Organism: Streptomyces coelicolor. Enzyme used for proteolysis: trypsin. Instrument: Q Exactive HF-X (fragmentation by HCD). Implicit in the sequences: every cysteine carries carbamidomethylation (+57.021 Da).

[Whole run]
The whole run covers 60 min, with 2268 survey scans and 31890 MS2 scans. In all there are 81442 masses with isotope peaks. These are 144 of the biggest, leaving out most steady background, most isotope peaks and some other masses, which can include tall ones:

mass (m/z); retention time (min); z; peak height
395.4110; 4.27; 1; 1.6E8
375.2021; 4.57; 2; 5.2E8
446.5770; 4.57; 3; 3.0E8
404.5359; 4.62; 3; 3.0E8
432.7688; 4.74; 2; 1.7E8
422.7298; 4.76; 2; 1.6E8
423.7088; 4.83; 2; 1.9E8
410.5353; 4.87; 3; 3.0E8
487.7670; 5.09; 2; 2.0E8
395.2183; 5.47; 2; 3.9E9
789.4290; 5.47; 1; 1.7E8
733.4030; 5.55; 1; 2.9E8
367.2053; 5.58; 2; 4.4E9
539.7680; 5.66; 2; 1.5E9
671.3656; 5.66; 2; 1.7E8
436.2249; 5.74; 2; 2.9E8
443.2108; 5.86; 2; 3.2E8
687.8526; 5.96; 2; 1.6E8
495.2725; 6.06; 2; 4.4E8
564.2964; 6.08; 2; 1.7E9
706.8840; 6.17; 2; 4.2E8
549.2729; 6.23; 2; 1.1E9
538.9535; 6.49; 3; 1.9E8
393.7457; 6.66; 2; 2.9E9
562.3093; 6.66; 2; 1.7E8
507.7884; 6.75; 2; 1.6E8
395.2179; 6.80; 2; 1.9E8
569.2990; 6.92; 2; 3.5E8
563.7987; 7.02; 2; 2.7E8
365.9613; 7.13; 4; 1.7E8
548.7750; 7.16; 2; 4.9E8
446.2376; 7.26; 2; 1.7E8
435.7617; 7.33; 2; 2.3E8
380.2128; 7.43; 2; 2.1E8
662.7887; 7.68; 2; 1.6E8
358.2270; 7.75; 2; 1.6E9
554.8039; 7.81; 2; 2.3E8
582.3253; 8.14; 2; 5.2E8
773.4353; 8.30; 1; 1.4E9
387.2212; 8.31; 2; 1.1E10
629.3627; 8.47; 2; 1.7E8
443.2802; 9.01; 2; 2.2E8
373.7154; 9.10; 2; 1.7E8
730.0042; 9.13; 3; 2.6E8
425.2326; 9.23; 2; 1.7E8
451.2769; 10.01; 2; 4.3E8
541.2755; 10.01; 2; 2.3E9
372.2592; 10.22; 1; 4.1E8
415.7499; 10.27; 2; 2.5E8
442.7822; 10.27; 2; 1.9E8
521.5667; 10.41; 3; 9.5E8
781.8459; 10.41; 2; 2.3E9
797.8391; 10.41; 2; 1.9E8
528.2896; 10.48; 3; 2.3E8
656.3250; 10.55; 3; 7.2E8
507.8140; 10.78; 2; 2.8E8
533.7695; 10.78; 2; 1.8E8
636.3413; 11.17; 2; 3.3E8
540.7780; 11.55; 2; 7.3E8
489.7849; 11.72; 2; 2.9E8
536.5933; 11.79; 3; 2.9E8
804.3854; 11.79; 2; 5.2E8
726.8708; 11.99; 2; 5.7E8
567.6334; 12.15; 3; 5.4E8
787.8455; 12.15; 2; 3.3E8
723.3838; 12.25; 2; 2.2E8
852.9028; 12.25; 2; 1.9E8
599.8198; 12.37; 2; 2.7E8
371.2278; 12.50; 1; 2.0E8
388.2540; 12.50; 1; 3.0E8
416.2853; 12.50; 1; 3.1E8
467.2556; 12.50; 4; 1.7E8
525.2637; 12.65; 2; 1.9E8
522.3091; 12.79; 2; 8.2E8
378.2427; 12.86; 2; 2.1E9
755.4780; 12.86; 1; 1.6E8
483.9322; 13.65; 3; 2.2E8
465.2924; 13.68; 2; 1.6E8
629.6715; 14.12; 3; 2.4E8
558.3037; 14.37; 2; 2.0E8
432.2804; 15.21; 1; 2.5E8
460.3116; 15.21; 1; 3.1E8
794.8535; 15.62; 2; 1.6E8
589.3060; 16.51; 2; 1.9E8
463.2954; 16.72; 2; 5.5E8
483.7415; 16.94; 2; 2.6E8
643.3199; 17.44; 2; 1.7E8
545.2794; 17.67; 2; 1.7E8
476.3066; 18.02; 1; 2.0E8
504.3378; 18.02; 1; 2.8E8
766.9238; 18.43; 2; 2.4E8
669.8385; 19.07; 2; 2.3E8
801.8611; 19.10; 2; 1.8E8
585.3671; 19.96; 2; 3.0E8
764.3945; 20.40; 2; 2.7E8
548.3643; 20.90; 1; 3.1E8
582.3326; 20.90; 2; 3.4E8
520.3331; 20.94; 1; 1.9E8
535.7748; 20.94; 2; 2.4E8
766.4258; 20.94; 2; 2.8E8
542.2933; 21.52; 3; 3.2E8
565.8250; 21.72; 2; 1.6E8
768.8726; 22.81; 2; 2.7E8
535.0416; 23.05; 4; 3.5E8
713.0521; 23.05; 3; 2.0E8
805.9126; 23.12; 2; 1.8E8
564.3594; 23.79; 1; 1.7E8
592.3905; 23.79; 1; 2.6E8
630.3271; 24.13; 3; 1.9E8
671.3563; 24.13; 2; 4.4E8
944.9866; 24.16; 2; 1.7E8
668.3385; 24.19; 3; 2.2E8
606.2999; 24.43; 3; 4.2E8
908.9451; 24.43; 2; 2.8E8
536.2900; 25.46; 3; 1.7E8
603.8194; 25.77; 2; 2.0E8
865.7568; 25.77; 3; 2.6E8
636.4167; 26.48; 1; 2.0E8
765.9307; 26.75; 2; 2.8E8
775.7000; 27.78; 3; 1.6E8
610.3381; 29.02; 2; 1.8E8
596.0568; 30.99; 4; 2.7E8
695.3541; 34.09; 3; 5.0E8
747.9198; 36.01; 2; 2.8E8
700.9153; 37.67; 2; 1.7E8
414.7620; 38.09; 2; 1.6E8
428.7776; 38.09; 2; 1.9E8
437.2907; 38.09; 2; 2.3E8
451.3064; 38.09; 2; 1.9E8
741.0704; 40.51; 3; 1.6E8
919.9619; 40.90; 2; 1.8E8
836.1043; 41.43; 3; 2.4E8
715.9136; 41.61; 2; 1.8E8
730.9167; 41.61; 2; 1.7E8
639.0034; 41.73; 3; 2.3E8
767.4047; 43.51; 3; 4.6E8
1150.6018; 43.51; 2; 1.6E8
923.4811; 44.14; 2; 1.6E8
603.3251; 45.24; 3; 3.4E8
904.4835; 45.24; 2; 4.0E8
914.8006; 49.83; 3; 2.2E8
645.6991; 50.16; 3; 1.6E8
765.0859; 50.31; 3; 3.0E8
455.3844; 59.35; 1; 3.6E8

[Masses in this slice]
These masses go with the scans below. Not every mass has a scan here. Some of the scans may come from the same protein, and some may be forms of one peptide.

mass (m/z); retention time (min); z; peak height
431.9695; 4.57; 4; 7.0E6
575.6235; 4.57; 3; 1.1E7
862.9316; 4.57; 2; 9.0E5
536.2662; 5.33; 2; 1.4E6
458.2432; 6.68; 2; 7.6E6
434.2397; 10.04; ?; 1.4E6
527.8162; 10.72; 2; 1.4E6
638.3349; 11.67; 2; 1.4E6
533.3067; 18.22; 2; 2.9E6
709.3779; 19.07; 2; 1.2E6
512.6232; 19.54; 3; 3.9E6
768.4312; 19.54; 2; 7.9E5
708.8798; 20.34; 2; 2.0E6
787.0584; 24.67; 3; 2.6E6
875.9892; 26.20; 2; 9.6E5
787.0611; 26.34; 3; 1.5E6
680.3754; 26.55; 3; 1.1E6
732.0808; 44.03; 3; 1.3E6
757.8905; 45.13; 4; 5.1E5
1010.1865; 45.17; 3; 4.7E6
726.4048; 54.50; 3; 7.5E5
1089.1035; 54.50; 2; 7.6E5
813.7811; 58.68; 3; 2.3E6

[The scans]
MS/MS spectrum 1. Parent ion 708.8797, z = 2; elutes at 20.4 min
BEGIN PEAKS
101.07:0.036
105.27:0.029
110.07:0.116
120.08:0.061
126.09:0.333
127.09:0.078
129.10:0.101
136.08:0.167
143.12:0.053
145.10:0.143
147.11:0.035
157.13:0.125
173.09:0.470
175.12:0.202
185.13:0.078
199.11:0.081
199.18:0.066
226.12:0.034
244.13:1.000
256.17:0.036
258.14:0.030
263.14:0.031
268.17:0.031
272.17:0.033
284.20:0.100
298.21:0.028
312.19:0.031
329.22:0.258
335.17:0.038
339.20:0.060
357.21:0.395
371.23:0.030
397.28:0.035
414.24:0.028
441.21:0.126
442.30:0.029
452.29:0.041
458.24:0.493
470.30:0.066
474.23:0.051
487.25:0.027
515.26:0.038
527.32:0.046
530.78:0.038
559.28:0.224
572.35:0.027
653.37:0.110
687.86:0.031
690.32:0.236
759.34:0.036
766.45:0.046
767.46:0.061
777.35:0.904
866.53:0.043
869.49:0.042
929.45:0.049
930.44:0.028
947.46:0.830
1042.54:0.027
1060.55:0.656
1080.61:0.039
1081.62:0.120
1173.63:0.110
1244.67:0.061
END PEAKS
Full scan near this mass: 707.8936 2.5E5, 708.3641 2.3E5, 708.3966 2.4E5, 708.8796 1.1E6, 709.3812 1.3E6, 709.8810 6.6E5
Match: TAAIIK[Acetyl]SMTPGER
Posterior probability: 99%
From: Signal recognition particle protein (ffh, O69874)
What each peak is: 126.09: imm. K(ac)-NH3; 143.12: imm. K(ac); 145.10: a(2); 157.13: AI-CO internal; 173.09: b(2); 175.12: y(1); 185.13: AI internal; 199.11: TP internal; 226.12: b(3)-H2O; 244.13: b(3); 256.17: AAI internal; 258.14: K[Acetyl]S internal; 284.20: IK[Acetyl] internal; 298.21: AII internal; 312.19: b(6)-NH3(2+); 329.22: a(4); 339.20: b(4)-H2O; 357.21: b(4); 371.23: IK[Acetyl]S internal; 397.28: IIK[Acetyl] internal; 441.21: y(4)-NH3; 442.30: a(5); 452.29: b(5)-H2O; 458.24: y(4); 470.30: b(5); 474.23: y(8)(2+); 530.78: y(9)(2+); 559.28: y(5); 690.32: y(6); 759.34: y(7)-H2O; 777.35: y(7); 929.45: y(8)-H2O; 930.44: y(8)-NH3; 947.46: y(8); 1042.54: y(9)-H2O; 1060.55: y(9); 1173.63: y(10); 1244.67: y(11)

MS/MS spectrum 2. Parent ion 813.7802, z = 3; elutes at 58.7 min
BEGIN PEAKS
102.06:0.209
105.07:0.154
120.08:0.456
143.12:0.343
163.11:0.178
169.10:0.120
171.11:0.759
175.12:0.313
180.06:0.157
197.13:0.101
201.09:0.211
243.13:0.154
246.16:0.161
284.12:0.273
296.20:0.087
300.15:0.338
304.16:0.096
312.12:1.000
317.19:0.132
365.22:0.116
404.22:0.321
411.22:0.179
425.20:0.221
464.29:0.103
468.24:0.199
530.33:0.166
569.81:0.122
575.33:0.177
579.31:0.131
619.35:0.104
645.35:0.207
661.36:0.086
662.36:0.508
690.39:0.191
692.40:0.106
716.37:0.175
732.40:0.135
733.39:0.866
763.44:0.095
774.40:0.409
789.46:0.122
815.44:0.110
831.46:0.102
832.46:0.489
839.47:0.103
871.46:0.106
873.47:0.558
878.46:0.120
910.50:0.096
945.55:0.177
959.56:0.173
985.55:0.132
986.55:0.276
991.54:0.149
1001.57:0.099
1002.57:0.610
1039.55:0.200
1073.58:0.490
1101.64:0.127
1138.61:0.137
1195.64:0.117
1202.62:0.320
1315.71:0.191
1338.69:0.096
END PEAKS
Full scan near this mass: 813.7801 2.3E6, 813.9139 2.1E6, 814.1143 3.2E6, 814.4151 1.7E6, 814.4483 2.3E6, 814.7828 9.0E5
Match: VAEPAPVVDLFAEVGLVASK[Carbamyl]SAAR
Posterior probability: 90%
From: Tyrosine--tRNA ligase (tyrS, Q9RJ50)
What each peak is: 102.06: imm. E; 120.08: imm. F; 143.12: a(2); 169.10: PA internal; 171.11: b(2); 175.12: y(1); 197.13: PV internal; 201.09: AE internal; 246.16: y(2); 296.20: PVV internal; 300.15: b(3); 317.19: y(3); 365.22: PAPV internal; 404.22: y(4); 411.22: PVVD internal; 464.29: PAPVV internal; 468.24: b(5); 575.33: y(5); 579.31: PAPVVD internal; 662.36: y(6); 716.37: y(7)-NH3; 733.39: y(7); 763.44: b(8); 815.44: y(8)-NH3; 832.46: y(8); 878.46: b(9); 945.55: y(9); 985.55: y(10)-NH3; 986.55: y(19)(2+); 991.54: b(10); 1002.57: y(10); 1101.64: y(11); 1138.61: b(11); 1338.69: b(13)

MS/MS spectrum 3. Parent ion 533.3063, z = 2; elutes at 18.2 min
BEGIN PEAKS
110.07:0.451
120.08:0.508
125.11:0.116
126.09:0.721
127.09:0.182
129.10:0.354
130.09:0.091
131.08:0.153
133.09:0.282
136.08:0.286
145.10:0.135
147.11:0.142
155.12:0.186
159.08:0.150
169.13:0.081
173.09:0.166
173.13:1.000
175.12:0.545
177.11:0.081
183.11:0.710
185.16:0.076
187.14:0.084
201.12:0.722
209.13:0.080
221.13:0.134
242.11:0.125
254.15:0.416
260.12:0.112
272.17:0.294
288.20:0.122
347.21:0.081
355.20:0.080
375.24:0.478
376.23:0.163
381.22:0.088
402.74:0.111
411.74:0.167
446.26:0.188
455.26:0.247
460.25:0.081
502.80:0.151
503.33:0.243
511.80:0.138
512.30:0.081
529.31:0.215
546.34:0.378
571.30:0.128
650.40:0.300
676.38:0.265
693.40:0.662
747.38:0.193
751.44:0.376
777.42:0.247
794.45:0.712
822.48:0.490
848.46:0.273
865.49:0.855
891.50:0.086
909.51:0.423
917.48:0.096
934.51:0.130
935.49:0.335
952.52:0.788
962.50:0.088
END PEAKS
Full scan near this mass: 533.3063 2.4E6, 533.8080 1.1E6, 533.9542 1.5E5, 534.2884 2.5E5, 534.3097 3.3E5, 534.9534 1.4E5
Match: LSATFK[Carbamyl]SLR
Posterior probability: 90%
From: Signal recognition particle protein (ffh, O69874)
What each peak is: 120.08: imm. F; 131.08: SA-CO internal; 145.10: AT-CO internal; 159.08: SA internal; 173.09: AT internal; 173.13: a(2); 175.12: y(1); 183.11: b(2)-H2O; 201.12: b(2); 242.11: SAT-H2O internal; 254.15: b(3)-H2O; 260.12: SAT internal; 288.20: y(2); 347.21: y(5)(2+); 355.20: b(4)-H2O; 375.24: y(3); 529.31: y(4)-NH3; 546.34: y(4); 676.38: y(5)-NH3; 693.40: y(5); 777.42: y(6)-NH3; 794.45: y(6); 848.46: y(7)-NH3; 865.49: y(7); 891.50: b(8); 934.51: y(8)-H2O; 935.49: y(8)-NH3; 952.52: y(8)

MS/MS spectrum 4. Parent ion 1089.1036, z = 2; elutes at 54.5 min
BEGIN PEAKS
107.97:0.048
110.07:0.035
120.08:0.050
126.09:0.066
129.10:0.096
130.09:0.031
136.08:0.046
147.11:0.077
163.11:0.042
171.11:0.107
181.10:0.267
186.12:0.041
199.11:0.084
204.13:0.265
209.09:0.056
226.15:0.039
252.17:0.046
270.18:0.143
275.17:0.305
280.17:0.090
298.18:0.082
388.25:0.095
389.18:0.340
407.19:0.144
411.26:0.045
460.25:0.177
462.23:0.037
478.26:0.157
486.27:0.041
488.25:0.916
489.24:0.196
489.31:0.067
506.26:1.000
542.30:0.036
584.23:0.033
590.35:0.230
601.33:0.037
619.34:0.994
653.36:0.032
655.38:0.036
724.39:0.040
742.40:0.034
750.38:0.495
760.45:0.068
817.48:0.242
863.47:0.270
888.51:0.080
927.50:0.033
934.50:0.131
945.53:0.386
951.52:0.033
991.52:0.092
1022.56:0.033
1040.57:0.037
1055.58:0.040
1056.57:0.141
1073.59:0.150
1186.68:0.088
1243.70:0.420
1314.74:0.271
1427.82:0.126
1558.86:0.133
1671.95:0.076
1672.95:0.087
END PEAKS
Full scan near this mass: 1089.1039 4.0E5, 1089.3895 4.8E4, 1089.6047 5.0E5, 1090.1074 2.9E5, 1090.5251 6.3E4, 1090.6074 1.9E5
Match: [Gln->pyro-Glu]-QPPTVIMLAGLQGAGK[Acetyl]TTLAGK
Posterior probability: 99%
From: Signal recognition particle protein (ffh, O69874)
What each peak is: 126.09: imm. K(ac)-NH3; 129.10: y(1)-H2O; 130.09: y(1)-NH3; 147.11: y(1); 171.11: GL internal; 181.10: a(2); 186.12: y(2)-H2O; 199.11: PT internal; 204.13: y(2); 209.09: b(2); 275.17: y(3); 280.17: PTV-H2O internal; 298.18: PTV internal; 388.25: y(4); 389.18: b(4)-H2O; 407.19: b(4); 411.26: PTVI internal; 478.26: a(5); 488.25: b(5)-H2O; 506.26: b(5); 542.30: PTVIM internal; 590.35: y(6); 601.33: b(6)-H2O; 619.34: b(6); 750.38: b(7); 760.45: y(7); 817.48: y(8); 863.47: b(8); 888.51: y(9); 934.50: b(9); 945.53: y(10); 991.52: b(10); 1055.58: y(11)-H2O; 1056.57: y(11)-NH3; 1073.59: y(11); 1186.68: y(12); 1243.70: y(13); 1314.74: y(14); 1427.82: y(15); 1558.86: y(16); 1671.95: y(17); 1672.95: y(17) isotope

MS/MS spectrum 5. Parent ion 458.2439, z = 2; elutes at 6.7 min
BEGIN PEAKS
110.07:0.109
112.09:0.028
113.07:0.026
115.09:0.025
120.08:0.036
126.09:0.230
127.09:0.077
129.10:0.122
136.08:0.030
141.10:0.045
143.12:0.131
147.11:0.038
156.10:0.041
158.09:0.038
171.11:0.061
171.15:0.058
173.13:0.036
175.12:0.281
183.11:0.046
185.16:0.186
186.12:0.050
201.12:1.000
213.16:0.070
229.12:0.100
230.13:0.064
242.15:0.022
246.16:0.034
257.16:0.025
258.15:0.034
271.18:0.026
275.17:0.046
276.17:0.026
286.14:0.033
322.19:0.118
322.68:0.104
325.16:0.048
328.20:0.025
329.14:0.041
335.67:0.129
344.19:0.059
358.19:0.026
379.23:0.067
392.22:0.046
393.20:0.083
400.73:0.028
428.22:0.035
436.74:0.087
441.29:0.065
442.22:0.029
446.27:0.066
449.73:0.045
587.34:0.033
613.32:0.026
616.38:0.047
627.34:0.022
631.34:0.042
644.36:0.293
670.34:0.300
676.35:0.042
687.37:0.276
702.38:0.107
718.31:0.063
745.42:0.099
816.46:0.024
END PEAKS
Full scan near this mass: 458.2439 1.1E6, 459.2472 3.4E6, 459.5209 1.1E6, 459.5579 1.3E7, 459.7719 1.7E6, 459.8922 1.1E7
Match: DIGK[Carbamyl]HFR
Posterior probability: 80%
Other candidates: something else (confidence 20%)
From: Tyrosine--tRNA ligase (tyrS, Q9RJ50), if the peptide is right
What each peak is: 110.07: imm. H; 112.09: imm. R-NH3; 120.08: imm. F; 143.12: IG-CO internal; 158.09: y(1)-NH3; 171.11: IG internal; 175.12: y(1); 201.12: a(2); 229.12: b(2); 258.15: a(3); 286.14: b(3); 322.19: y(2); 335.67: y(5)-NH3(2+); 344.19: y(5)(2+); 392.22: y(6)-NH3(2+); 400.73: y(6)(2+); 442.22: y(3)-NH3; 449.73: precursor-NH3(2+); 613.32: y(4)-NH3; 670.34: y(5)-NH3; 687.37: y(5)

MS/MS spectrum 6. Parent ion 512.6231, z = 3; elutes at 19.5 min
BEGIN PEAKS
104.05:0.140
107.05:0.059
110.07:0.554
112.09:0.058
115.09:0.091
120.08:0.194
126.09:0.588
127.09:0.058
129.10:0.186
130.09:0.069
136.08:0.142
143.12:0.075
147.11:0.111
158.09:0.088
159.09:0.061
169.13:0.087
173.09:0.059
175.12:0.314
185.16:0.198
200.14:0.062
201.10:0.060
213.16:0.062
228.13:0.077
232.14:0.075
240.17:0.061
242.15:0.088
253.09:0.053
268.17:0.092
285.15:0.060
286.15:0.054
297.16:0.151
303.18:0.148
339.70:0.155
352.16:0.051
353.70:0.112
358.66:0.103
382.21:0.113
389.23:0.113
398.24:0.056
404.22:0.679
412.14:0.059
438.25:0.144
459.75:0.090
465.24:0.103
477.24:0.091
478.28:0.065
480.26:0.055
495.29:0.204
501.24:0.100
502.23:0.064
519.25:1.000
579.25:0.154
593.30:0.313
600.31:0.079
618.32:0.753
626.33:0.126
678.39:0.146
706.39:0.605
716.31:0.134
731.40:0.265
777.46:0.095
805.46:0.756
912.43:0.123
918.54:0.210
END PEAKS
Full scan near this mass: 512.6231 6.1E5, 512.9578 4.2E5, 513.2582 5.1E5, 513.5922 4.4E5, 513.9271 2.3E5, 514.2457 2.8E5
Match: AK[Acetyl]VHDLVIVDTAGR
Posterior probability: 99%
From: Signal recognition particle protein (ffh, O69874)
What each peak is: 110.07: imm. H; 112.09: imm. R-NH3; 126.09: imm. K(ac)-NH3; 143.12: imm. K(ac); 158.09: y(1)-NH3; 173.09: TA internal; 175.12: y(1); 185.16: LV-CO internal; 213.16: LV internal; 232.14: y(2); 242.15: b(2); 253.09: HD internal; 286.15: y(3)-NH3; 297.16: b(5)(2+); 303.18: y(3); 352.16: VHD internal; 353.70: b(6)(2+); 404.22: y(4); 465.24: VHDL internal; 478.28: b(4); 501.24: y(5)-H2O; 502.23: y(5)-NH3; 519.25: y(5); 593.30: b(5); 600.31: y(6)-H2O; 618.32: y(6); 678.39: a(6); 706.39: b(6); 731.40: y(7); 777.46: a(7); 805.46: b(7); 918.54: b(8)

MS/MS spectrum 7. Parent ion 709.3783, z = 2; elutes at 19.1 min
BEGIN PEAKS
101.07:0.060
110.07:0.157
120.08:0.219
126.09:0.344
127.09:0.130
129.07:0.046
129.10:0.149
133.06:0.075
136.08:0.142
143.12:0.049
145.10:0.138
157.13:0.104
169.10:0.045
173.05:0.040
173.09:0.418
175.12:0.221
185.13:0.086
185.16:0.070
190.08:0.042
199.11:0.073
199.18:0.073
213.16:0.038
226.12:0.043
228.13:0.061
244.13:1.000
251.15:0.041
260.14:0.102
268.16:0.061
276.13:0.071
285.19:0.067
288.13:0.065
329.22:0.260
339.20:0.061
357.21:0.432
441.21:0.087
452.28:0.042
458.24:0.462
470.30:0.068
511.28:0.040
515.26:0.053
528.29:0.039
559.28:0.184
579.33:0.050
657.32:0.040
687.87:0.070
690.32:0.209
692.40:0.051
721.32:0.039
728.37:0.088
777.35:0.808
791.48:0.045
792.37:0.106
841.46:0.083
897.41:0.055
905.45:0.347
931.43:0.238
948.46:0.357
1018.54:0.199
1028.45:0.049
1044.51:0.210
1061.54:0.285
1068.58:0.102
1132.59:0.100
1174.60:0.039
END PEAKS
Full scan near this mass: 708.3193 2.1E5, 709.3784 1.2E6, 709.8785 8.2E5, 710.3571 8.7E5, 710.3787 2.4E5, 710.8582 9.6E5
Against scan 1, the neutral mass is about 1.00 Da heavier. Recurring here: scan 1's b(3), b(4), b(5), y(1), y(4), y(5), y(6) and y(7). Shifted by that mass: scan 1's y(8) to 948.46, y(9) to 1061.54.
Match: TAAIIK[Carbamyl]SMTPGER
Posterior probability: 90%
From: Signal recognition particle protein (ffh, O69874)
What each peak is: 145.10: a(2); 157.13: AI-CO internal; 173.09: b(2); 175.12: y(1); 185.13: AI internal; 199.11: TP internal; 226.12: b(3)-H2O; 244.13: b(3); 285.19: IK[Carbamyl] internal; 329.22: a(4); 339.20: b(4)-H2O; 357.21: b(4); 441.21: y(4)-NH3; 452.28: b(5)-H2O; 458.24: y(4); 470.30: b(5); 559.28: y(5); 690.32: y(6); 777.35: y(7); 841.46: b(8)-H2O; 931.43: y(8)-NH3; 948.46: y(8); 1044.51: y(9)-NH3; 1061.54: y(9)

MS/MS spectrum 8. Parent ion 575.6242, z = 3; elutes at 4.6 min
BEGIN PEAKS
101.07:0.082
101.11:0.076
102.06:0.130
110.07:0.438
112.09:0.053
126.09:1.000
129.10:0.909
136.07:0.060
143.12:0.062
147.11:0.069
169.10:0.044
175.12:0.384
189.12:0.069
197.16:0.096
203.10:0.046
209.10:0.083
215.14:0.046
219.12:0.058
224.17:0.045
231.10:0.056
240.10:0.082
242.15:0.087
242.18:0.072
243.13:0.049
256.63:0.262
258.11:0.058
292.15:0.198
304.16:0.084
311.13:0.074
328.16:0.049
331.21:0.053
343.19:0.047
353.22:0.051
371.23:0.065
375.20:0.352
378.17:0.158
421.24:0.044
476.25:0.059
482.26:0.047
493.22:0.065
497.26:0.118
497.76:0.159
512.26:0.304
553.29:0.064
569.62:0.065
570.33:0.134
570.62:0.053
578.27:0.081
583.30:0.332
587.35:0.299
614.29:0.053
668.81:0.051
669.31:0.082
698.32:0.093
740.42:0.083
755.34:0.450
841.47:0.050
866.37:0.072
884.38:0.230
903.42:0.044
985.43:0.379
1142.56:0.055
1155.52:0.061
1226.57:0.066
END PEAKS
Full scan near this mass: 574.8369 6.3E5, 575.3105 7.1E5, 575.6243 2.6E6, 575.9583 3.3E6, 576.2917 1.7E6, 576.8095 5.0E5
Match: KLEQAK[Acetyl]TEGDAHAER
Posterior probability: 99%
From: ATP synthase epsilon chain (atpC, P0A2Z6)
What each peak is: 101.07: imm. Q; 101.11: a(1); 102.06: imm. E; 110.07: imm. H; 112.09: imm. R-NH3; 126.09: imm. K(ac)-NH3; 143.12: imm. K(ac); 175.12: y(1); 203.10: TE-CO internal; 209.10: AH internal; 215.14: LE-CO internal; 224.17: b(2)-H2O; 231.10: TE internal; 240.10: EQ-H2O internal; 242.15: AK[Acetyl] internal; 242.18: b(2); 243.13: LE internal; 256.63: y(4)(2+); 258.11: EQ internal; 292.15: y(5)(2+); 304.16: y(2); 353.22: b(3)-H2O; 371.23: b(3); 375.20: y(3); 378.17: y(7)(2+); 421.24: b(7)(2+); 482.26: b(4)-NH3; 493.22: y(9)(2+); 512.26: y(4); 553.29: b(5)-NH3; 569.62: precursor-H2O(3+); 570.33: b(5); 578.27: y(10)(2+); 583.30: y(5); 668.81: y(12)-H2O(2+); 669.31: y(12)-NH3(2+); 698.32: y(6); 740.42: b(6); 755.34: y(7); 841.47: b(7); 866.37: y(8)-H2O; 884.38: y(8); 985.43: y(9); 1142.56: b(10); 1155.52: y(10); 1226.57: y(11)

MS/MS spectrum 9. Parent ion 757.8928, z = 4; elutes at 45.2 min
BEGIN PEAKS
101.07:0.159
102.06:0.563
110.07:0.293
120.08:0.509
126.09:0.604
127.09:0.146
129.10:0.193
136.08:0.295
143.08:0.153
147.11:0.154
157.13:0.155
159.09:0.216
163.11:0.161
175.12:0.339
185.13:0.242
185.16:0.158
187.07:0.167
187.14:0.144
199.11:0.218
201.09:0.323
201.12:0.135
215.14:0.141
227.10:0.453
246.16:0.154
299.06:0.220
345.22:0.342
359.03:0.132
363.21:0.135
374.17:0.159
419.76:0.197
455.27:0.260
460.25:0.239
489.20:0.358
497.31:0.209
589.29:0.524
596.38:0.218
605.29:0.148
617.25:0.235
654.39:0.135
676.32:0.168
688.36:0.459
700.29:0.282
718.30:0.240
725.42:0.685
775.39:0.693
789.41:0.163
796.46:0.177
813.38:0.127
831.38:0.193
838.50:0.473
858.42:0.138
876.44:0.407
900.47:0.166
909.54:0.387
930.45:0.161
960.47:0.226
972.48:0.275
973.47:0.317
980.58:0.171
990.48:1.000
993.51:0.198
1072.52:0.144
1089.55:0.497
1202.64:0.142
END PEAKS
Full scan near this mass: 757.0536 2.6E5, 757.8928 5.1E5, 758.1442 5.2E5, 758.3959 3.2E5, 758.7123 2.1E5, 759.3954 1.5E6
Match: LAAAK[Acetyl]VELAAEPEFDQTLVNTSVEDVAR
Posterior probability: 99%
From: Guanylate kinase (gmk, Q9KXS0)
What each peak is: 101.07: imm. Q; 102.06: imm. E; 120.08: imm. F; 126.09: imm. K(ac)-NH3; 143.08: AA internal; 157.13: a(2); 175.12: y(1); 185.13: b(2); 187.14: TL-CO internal; 199.11: EP-CO internal; 201.09: AE internal; 215.14: TL internal; 227.10: EP internal; 246.16: y(2); 345.22: y(3); 363.21: b(7)(2+); 374.17: PEF internal; 419.76: b(8)(2+); 455.27: b(9)(2+); 460.25: y(4); 489.20: PEFD internal; 497.31: b(5); 589.29: y(5); 596.38: b(6); 617.25: PEFDQ internal; 688.36: y(6); 718.30: PEFDQT internal; 725.42: b(7); 775.39: y(7); 838.50: b(8); 876.44: y(8); 909.54: b(9); 960.47: y(17)(2+); 980.58: b(10); 990.48: y(9); 1072.52: y(10)-NH3; 1089.55: y(10); 1202.64: y(11)

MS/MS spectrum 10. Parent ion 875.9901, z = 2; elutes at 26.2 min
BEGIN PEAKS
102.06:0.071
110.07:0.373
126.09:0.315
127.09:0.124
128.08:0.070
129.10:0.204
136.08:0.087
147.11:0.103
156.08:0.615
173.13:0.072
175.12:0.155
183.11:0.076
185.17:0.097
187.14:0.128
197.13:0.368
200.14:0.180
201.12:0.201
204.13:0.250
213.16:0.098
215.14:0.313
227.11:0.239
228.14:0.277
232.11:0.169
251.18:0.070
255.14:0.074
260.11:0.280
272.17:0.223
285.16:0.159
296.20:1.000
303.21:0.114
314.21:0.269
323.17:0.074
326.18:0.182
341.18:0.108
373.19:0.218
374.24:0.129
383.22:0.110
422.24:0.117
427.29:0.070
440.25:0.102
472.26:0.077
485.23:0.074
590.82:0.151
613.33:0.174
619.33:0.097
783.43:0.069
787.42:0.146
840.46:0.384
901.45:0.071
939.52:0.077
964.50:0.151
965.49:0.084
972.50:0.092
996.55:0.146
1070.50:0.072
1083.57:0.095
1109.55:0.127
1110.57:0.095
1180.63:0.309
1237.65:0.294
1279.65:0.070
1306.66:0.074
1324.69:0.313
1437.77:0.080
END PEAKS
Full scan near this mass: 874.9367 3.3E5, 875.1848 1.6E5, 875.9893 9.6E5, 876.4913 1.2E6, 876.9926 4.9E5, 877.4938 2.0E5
Match: LTVLSGPSGVGK[Acetyl]STVVAH
Posterior probability: 99%
From: Guanylate kinase (gmk, Q9KXS0)
What each peak is: 110.07: imm. H; 126.09: imm. K(ac)-NH3; 156.08: y(1); 173.13: TV-CO internal; 183.11: TV-H2O internal; 185.17: VL-CO internal; 187.14: a(2); 197.13: b(2)-H2O; 200.14: GK[Acetyl]-CO internal; 201.12: TV internal; 213.16: VL internal; 215.14: b(2); 227.11: y(2); 228.14: GK[Acetyl] internal; 296.20: b(3)-H2O; 314.21: b(3); 326.18: y(3); 341.18: PSGV internal; 427.29: b(4); 590.82: y(12)(2+); 613.33: y(6); 619.33: y(13)(2+); 783.43: y(7); 840.46: y(8); 939.52: y(9); 996.55: y(10); 1083.57: y(11); 1180.63: y(12); 1237.65: y(13); 1306.66: y(14)-H2O; 1324.69: y(14); 1437.77: y(15)

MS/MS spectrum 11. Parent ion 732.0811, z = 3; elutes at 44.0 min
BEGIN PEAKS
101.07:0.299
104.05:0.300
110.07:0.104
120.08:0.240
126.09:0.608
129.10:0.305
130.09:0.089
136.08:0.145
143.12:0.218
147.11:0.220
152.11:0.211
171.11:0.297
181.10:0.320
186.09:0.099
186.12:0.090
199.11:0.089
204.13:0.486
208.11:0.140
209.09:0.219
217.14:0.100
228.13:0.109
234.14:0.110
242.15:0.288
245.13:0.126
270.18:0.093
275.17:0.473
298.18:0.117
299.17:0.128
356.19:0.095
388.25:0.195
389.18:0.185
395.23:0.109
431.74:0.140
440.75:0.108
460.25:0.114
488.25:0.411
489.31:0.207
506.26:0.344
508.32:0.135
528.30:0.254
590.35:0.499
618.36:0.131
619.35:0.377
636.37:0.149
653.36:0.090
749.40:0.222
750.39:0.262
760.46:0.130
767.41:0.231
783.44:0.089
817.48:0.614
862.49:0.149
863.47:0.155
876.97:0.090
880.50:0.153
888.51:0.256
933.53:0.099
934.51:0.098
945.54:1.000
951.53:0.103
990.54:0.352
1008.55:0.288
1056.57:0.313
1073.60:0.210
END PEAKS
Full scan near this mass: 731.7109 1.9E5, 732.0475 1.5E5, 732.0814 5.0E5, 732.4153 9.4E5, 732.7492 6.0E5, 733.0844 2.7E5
Relative to scan 4, this peptide measures about 17.03 Da heavier. Recurring here: scan 4's y(3), y(4), y(6), y(7), y(8), y(9), y(10) and y(11). Shifted by that mass: that scan's b(6) to 636.37, b(7) to 767.41, b(8) to 880.50, b(9) to 951.53, b(10) to 1008.55.
Match: QPPTVIMLAGLQGAGK[Acetyl]TTLAGK
Posterior probability: 99%
From: Signal recognition particle protein (ffh, O69874)
What each peak is: 101.07: a(1); 104.05: imm. M; 126.09: imm. K(ac)-NH3; 129.10: y(1)-H2O; 130.09: y(1)-NH3; 143.12: imm. K(ac); 147.11: y(1); 171.11: GL internal; 181.10: PT-H2O internal; 186.09: QG internal; 186.12: y(2)-H2O; 199.11: PT internal; 204.13: y(2); 208.11: b(2)-H2O; 209.09: b(2)-NH3; 217.14: IM-CO internal; 228.13: GK[Acetyl] internal; 242.15: LQ internal; 245.13: IM internal; 275.17: y(3); 298.18: PTV internal; 299.17: GLQ internal; 356.19: GLQG internal; 388.25: y(4); 395.23: PPTV internal; 506.26: b(5)-NH3; 508.32: PPTVI internal; 528.30: y(11)-H2O(2+); 590.35: y(6); 618.36: b(6)-H2O; 619.35: b(6)-NH3; 636.37: b(6); 749.40: b(7)-H2O; 760.46: y(7); 767.41: b(7); 817.48: y(8); 862.49: b(8)-H2O; 863.47: b(8)-NH3; 880.50: b(8); 888.51: y(9); 933.53: b(9)-H2O; 934.51: b(9)-NH3; 945.54: y(10); 951.53: b(9); 990.54: b(10)-H2O; 1008.55: b(10); 1056.57: y(11)-NH3; 1073.60: y(11)

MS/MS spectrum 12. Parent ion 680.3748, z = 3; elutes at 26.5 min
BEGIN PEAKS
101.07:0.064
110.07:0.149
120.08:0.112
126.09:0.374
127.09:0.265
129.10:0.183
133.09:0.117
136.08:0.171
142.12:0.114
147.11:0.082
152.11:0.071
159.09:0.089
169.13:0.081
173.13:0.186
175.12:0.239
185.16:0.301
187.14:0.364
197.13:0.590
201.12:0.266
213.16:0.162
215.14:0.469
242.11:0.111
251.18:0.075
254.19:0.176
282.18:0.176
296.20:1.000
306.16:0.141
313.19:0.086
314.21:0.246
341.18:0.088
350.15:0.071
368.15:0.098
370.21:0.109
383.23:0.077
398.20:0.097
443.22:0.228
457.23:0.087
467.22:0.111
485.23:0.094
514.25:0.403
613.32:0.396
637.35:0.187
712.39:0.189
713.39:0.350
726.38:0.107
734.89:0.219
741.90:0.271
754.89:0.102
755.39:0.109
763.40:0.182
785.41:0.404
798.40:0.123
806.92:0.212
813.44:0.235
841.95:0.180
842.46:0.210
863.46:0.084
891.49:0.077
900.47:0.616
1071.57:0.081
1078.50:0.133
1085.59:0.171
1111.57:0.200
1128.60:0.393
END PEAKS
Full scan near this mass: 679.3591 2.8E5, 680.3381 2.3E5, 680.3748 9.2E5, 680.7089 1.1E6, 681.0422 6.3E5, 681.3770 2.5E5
Relative to scan 10, this peptide measures about 288.14 Da heavier. The peaks in common include that scan's b(2) and b(3). Shifted by that mass, divided by the ion's charge: that scan's y(7) to 1071.57 (y(9) here), y(8) to 1128.60 (y(10) here), y(12)(2+) to 734.89 (y(14)(2+) here), y(13)(2+) to 763.40 (y(15)(2+) here).
Match: LTVLSGPSGVGK[Carbamyl]STVVAHMR
Posterior probability: 90%
From: Guanylate kinase (gmk, Q9KXS0)
What each peak is: 110.07: imm. H; 173.13: TV-CO internal; 175.12: y(1); 185.16: VL-CO internal; 187.14: a(2); 197.13: b(2)-H2O; 201.12: TV internal; 213.16: VL internal; 215.14: b(2); 242.11: SGP internal; 296.20: b(3)-H2O; 306.16: y(2); 314.21: b(3); 341.18: PSGV internal; 398.20: PSGVG internal; 443.22: y(3); 514.25: y(4); 613.32: y(5); 712.39: y(6); 726.38: y(14)-NH3(2+); 734.89: y(14)(2+); 754.89: y(15)-NH3(2+); 755.39: y(15)-NH3(2+) isotope; 763.40: y(15)(2+); 798.40: y(16)-NH3(2+); 806.92: y(16)(2+); 813.44: y(7); 863.46: y(17)(2+); 900.47: y(8); 1071.57: y(9); 1111.57: y(10)-NH3; 1128.60: y(10)

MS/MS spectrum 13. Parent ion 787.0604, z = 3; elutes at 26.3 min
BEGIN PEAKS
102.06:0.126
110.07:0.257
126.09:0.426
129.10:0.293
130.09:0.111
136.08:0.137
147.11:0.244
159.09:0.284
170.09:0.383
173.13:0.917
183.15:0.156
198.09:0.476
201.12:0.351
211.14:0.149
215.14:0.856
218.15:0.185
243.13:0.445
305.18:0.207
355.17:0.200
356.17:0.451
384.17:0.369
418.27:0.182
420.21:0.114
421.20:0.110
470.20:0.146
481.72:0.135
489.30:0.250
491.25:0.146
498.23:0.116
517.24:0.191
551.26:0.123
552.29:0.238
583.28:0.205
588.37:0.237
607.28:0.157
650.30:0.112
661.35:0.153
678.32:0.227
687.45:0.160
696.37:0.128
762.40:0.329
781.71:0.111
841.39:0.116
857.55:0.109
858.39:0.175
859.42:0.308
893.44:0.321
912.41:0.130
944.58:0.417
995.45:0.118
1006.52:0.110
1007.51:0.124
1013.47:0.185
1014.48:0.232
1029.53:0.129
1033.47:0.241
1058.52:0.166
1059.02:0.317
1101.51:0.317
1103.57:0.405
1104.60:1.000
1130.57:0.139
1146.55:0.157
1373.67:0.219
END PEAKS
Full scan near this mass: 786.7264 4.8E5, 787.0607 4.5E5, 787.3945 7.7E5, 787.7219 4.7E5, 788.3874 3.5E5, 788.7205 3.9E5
Match: LEPDASVHAYATPLMTK[Acetyl]ADGTK with an M+1 precursor
Posterior probability: 90%
From: Tyrosine--tRNA ligase (tyrS, Q9RJ50)
What each peak is: 102.06: imm. E; 110.07: imm. H; 126.09: imm. K(ac)-NH3; 129.10: y(1)-H2O; 130.09: y(1)-NH3; 136.08: imm. Y; 147.11: y(1); 215.14: a(2); 243.13: b(2); 305.18: y(3); 420.21: y(4); 491.25: y(5); 552.29: y(10)(2+); 607.28: PDASVH internal; 661.35: y(6); 762.40: y(7); 893.44: y(8); 1006.52: y(9); 1058.52: y(20)(2+); 1059.02: y(20)(2+) isotope; 1103.57: y(10)

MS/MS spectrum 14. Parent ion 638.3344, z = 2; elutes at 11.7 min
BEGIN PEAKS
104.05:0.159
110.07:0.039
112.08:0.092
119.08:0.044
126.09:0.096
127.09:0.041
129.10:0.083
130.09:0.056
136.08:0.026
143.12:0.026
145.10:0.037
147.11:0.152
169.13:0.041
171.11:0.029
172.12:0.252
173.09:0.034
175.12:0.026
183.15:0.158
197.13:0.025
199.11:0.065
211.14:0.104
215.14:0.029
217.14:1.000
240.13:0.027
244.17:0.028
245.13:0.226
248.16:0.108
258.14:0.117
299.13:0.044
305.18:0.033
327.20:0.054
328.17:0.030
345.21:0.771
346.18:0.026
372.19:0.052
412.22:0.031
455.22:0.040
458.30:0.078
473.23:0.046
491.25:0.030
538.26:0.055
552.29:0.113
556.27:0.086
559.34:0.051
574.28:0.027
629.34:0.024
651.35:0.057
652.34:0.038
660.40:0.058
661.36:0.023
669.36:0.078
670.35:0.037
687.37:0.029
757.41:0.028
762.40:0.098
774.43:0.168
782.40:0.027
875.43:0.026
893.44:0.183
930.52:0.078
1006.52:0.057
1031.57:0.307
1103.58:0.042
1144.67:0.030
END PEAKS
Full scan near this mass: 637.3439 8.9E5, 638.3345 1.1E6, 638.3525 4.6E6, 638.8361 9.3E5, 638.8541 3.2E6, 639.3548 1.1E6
Match: ATPLMTK[Acetyl]ADGTK
Posterior probability: 99%
From: Tyrosine--tRNA ligase (tyrS, Q9RJ50)
What each peak is: 104.05: imm. M; 126.09: imm. K(ac)-NH3; 129.10: y(1)-H2O; 130.09: y(1)-NH3; 143.12: imm. K(ac); 145.10: a(2); 147.11: y(1); 173.09: b(2); 248.16: y(2); 305.18: y(3); 328.17: LMT-H2O internal; 346.18: LMT internal; 473.23: y(5)-H2O; 491.25: y(5); 552.29: y(10)(2+); 556.27: b(11)-H2O(2+); 762.40: y(7); 875.43: y(8)-H2O; 893.44: y(8); 1006.52: y(9); 1103.58: y(10)

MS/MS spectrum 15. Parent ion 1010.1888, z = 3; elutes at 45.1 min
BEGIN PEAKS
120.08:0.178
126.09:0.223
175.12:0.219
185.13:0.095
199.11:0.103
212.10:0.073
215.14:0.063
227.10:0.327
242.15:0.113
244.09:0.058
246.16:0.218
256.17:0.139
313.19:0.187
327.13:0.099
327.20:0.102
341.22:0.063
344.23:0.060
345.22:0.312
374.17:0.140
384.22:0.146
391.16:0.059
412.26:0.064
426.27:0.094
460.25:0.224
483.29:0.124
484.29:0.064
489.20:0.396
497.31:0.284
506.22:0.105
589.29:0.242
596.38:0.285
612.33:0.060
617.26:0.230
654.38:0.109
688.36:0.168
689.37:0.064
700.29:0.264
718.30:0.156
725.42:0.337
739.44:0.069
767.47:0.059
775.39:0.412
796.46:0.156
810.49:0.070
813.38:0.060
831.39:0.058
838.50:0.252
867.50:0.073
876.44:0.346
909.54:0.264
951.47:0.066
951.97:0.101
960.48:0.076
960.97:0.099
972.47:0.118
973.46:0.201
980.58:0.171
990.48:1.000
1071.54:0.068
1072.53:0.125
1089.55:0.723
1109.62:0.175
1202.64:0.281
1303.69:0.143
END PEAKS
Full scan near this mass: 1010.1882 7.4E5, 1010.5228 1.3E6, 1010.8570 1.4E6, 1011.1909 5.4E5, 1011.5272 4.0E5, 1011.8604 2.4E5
Same neutral mass as scan 9, in a different charge state and at about the same time. Shared peaks include that scan's y(5), y(6), y(7), y(8), y(9), y(10), y(11) and y(17)(2+).
Match: LAAAK[Acetyl]VELAAEPEFDQTLVNTSVEDVAR
Posterior probability: 99%
From: Guanylate kinase (gmk, Q9KXS0)
What each peak is: 120.08: imm. F; 126.09: imm. K(ac)-NH3; 175.12: y(1); 185.13: b(2); 199.11: EP-CO internal; 215.14: TL internal; 227.10: EP internal; 242.15: AK[Acetyl] internal; 244.09: DQ internal; 246.16: y(2); 256.17: b(3); 313.19: AAK[Acetyl] internal; 327.20: b(4); 341.22: AK[Acetyl]V internal; 345.22: y(3); 374.17: PEF internal; 384.22: AAAK[Acetyl] internal; 391.16: FDQ internal; 460.25: y(4); 489.20: PEFD internal; 497.31: b(5); 589.29: y(5); 596.38: b(6); 617.26: PEFDQ internal; 688.36: y(6); 718.30: PEFDQT internal; 725.42: b(7); 775.39: y(7); 838.50: b(8); 876.44: y(8); 909.54: b(9); 951.97: y(17)-NH3(2+); 960.48: y(17)(2+); 960.97: y(17)(2+) isotope; 972.47: y(9)-H2O; 973.46: y(9)-NH3; 980.58: b(10); 990.48: y(9); 1071.54: y(10)-H2O; 1072.53: y(10)-NH3; 1089.55: y(10); 1109.62: b(11); 1202.64: y(11); 1303.69: y(12)

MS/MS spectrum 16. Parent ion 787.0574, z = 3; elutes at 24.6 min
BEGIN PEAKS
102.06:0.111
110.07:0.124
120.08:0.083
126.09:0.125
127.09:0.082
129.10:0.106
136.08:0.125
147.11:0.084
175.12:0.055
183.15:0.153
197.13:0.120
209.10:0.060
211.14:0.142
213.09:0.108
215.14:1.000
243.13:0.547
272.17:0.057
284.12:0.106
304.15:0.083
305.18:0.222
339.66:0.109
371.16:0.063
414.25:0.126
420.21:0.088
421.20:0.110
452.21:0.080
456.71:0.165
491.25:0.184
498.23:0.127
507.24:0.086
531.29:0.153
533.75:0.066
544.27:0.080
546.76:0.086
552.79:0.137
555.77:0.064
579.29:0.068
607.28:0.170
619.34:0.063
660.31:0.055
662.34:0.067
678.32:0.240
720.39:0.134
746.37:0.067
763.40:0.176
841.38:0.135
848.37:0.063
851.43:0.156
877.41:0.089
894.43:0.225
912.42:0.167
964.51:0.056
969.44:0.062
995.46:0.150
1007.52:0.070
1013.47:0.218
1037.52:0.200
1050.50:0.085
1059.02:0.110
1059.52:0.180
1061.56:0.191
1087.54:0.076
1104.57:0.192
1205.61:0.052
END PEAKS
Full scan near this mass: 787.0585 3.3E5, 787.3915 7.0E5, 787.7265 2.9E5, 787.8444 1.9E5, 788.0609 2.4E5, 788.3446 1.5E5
Compared with scan 14, this peptide measures about 1083.50 Da heavier. Shared peaks include that scan's y(1), y(3) and y(5).
Match: LEPDASVHAYATPLMTK[Carbamyl]ADGTK
Posterior probability: 85%
Other candidates: something else (confidence 15%)
From: Tyrosine--tRNA ligase (tyrS, Q9RJ50)
What each peak is: 102.06: imm. E; 110.07: imm. H; 129.10: y(1)-H2O; 136.08: imm. Y; 147.11: y(1); 183.15: PL-CO internal; 209.10: HA internal; 211.14: PL internal; 213.09: PD internal; 215.14: a(2); 243.13: b(2); 284.12: PDA internal; 305.18: y(3); 371.16: PDAS internal; 420.21: y(4); 491.25: y(5); 544.27: y(10)-NH3(2+); 552.79: y(10)(2+); 607.28: PDASVH internal; 662.34: y(6); 746.37: y(7)-NH3; 763.40: y(7); 877.41: y(8)-NH3; 894.43: y(8); 1007.52: y(9); 1050.50: y(20)-NH3(2+); 1059.02: y(20)(2+); 1059.52: y(20)(2+) isotope; 1087.54: y(10)-NH3; 1104.57: y(10); 1205.61: y(11)

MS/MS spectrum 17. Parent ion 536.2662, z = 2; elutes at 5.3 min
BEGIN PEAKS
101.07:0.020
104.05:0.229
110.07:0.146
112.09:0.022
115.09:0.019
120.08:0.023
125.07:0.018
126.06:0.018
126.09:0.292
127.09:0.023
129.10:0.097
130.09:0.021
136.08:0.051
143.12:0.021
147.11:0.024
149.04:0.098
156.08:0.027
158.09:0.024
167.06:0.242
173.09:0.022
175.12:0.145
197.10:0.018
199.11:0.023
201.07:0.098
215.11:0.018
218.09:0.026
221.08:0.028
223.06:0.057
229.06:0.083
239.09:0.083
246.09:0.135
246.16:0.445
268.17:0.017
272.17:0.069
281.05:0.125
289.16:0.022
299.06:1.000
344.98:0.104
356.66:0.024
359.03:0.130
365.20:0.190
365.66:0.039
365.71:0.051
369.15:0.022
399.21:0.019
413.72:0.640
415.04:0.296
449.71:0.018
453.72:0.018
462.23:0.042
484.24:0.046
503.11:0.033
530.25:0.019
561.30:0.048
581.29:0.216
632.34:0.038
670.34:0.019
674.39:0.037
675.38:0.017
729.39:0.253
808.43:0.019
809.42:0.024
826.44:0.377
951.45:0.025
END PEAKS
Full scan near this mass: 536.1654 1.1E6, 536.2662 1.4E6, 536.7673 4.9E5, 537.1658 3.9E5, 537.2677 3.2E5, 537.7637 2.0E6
Match: MNPPK[Acetyl]TDAR
Posterior probability: 99%
From: Aldolase (SCO1087, Q9K3R1)
What each peak is: 104.05: imm. M; 112.09: imm. R-NH3; 126.09: imm. K(ac)-NH3; 143.12: imm. K(ac); 158.09: y(1)-NH3; 175.12: y(1); 218.09: a(2); 229.06: b(2)-NH3; 246.09: b(2); 246.16: y(2); 268.17: PK[Acetyl] internal; 365.20: y(6)(2+); 413.72: y(7)(2+); 462.23: y(4); 484.24: PK[Acetyl]TD internal; 581.29: PPK[Acetyl]TD internal; 632.34: y(5); 729.39: y(6); 808.43: y(7)-H2O; 826.44: y(7)

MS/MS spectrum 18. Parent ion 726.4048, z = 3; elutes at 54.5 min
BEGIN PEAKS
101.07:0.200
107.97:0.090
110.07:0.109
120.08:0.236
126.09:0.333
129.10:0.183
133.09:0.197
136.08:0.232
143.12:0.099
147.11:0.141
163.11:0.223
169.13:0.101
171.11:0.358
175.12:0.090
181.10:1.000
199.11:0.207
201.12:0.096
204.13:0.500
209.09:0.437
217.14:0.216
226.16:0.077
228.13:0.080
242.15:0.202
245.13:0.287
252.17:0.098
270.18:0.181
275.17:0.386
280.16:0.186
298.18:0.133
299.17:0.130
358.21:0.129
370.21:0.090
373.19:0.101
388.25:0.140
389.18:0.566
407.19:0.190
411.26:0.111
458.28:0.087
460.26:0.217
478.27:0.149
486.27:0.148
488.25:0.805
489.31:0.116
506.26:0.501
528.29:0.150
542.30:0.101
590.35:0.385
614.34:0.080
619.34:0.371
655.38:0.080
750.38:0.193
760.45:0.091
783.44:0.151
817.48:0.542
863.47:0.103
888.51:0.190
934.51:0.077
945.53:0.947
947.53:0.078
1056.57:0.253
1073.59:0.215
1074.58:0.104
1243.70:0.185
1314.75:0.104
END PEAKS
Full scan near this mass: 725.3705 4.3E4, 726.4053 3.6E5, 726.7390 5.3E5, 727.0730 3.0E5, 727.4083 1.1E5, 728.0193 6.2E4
The same neutral mass as scan 4, at another charge and at about the same time. Recurring here: that scan's y(6), y(7), y(8), y(9), y(10), y(11), y(13) and y(14).
Match: [Gln->pyro-Glu]-QPPTVIMLAGLQGAGK[Acetyl]TTLAGK
Posterior probability: 99%
From: Signal recognition particle protein (ffh, O69874)
What each peak is: 101.07: imm. Q; 126.09: imm. K(ac)-NH3; 129.10: y(1)-H2O; 143.12: imm. K(ac); 147.11: y(1); 171.11: GL internal; 181.10: a(2); 199.11: PT internal; 201.12: TV internal; 204.13: y(2); 209.09: b(2); 217.14: IM-CO internal; 228.13: GK[Acetyl] internal; 242.15: LQ internal; 245.13: IM internal; 275.17: y(3); 280.16: PTV-H2O internal; 298.18: PTV internal; 299.17: GLQ internal; 358.21: IML internal; 370.21: AGLQ internal; 373.19: MLAG internal; 388.25: y(4); 389.18: b(4)-H2O; 407.19: b(4); 411.26: PTVI internal; 478.27: a(5); 488.25: b(5)-H2O; 506.26: b(5); 528.29: y(11)-H2O(2+); 542.30: PTVIM internal; 590.35: y(6); 619.34: b(6); 655.38: PTVIML internal; 750.38: b(7); 760.45: y(7); 817.48: y(8); 863.47: b(8); 888.51: y(9); 934.51: b(9); 945.53: y(10); 1056.57: y(11)-NH3; 1073.59: y(11); 1243.70: y(13); 1314.75: y(14)

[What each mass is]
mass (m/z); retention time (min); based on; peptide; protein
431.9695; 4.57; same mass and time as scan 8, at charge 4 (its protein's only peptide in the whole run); KLEQAK[Acetyl]TEGDAHAER; atpC (rests on one peptide)
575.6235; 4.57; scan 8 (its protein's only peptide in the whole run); KLEQAK[Acetyl]TEGDAHAER; atpC (rests on one peptide)
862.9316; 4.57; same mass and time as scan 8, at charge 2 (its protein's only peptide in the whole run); KLEQAK[Acetyl]TEGDAHAER; atpC (rests on one peptide)
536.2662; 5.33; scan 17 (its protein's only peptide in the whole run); MNPPK[Acetyl]TDAR; Aldolase (Q9K3R1) (rests on one peptide)
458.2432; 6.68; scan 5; DIGK[Carbamyl]HFR (uncertain); tyrS, if the peptide is right
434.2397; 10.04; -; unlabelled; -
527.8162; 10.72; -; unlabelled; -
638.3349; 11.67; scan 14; ATPLMTK[Acetyl]ADGTK; tyrS
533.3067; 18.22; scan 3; LSATFK[Carbamyl]SLR; ffh
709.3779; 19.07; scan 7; TAAIIK[Carbamyl]SMTPGER; ffh
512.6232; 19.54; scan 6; AK[Acetyl]VHDLVIVDTAGR; ffh
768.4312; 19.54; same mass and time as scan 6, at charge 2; AK[Acetyl]VHDLVIVDTAGR; ffh
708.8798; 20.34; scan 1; TAAIIK[Acetyl]SMTPGER; ffh
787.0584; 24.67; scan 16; LEPDASVHAYATPLMTK[Carbamyl]ADGTK; tyrS
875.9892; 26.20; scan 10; LTVLSGPSGVGK[Acetyl]STVVAH; gmk
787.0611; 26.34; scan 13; LEPDASVHAYATPLMTK[Acetyl]ADGTK with an M+1 precursor; tyrS
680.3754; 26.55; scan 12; LTVLSGPSGVGK[Carbamyl]STVVAHMR; gmk
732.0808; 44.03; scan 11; QPPTVIMLAGLQGAGK[Acetyl]TTLAGK; ffh
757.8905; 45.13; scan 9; LAAAK[Acetyl]VELAAEPEFDQTLVNTSVEDVAR; gmk
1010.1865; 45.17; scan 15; LAAAK[Acetyl]VELAAEPEFDQTLVNTSVEDVAR; gmk
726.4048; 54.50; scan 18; [Gln->pyro-Glu]-QPPTVIMLAGLQGAGK[Acetyl]TTLAGK; ffh
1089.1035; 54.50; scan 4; [Gln->pyro-Glu]-QPPTVIMLAGLQGAGK[Acetyl]TTLAGK; ffh
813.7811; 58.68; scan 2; VAEPAPVVDLFAEVGLVASK[Carbamyl]SAAR; tyrS

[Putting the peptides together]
- Scans 1, 3, 4, 6, 7, 11 and 18: 4 peptides of Signal recognition particle protein (ffh, O69874). These scans cover residues 43-51, 132-153, 217-230 and 413-425 of its 550 residues.
- Scans 2, 13, 14 and 16: 3 peptides of Tyrosine--tRNA ligase (tyrS, Q9RJ50). These scans cover residues 210-231 and 349-372 of its 422 residues. Scan 5 may belong here too.
- Scans 9, 10, 12 and 15: 3 peptides of Guanylate kinase (gmk, Q9KXS0). These scans cover residues 19-38 and 161-188 of its 197 residues.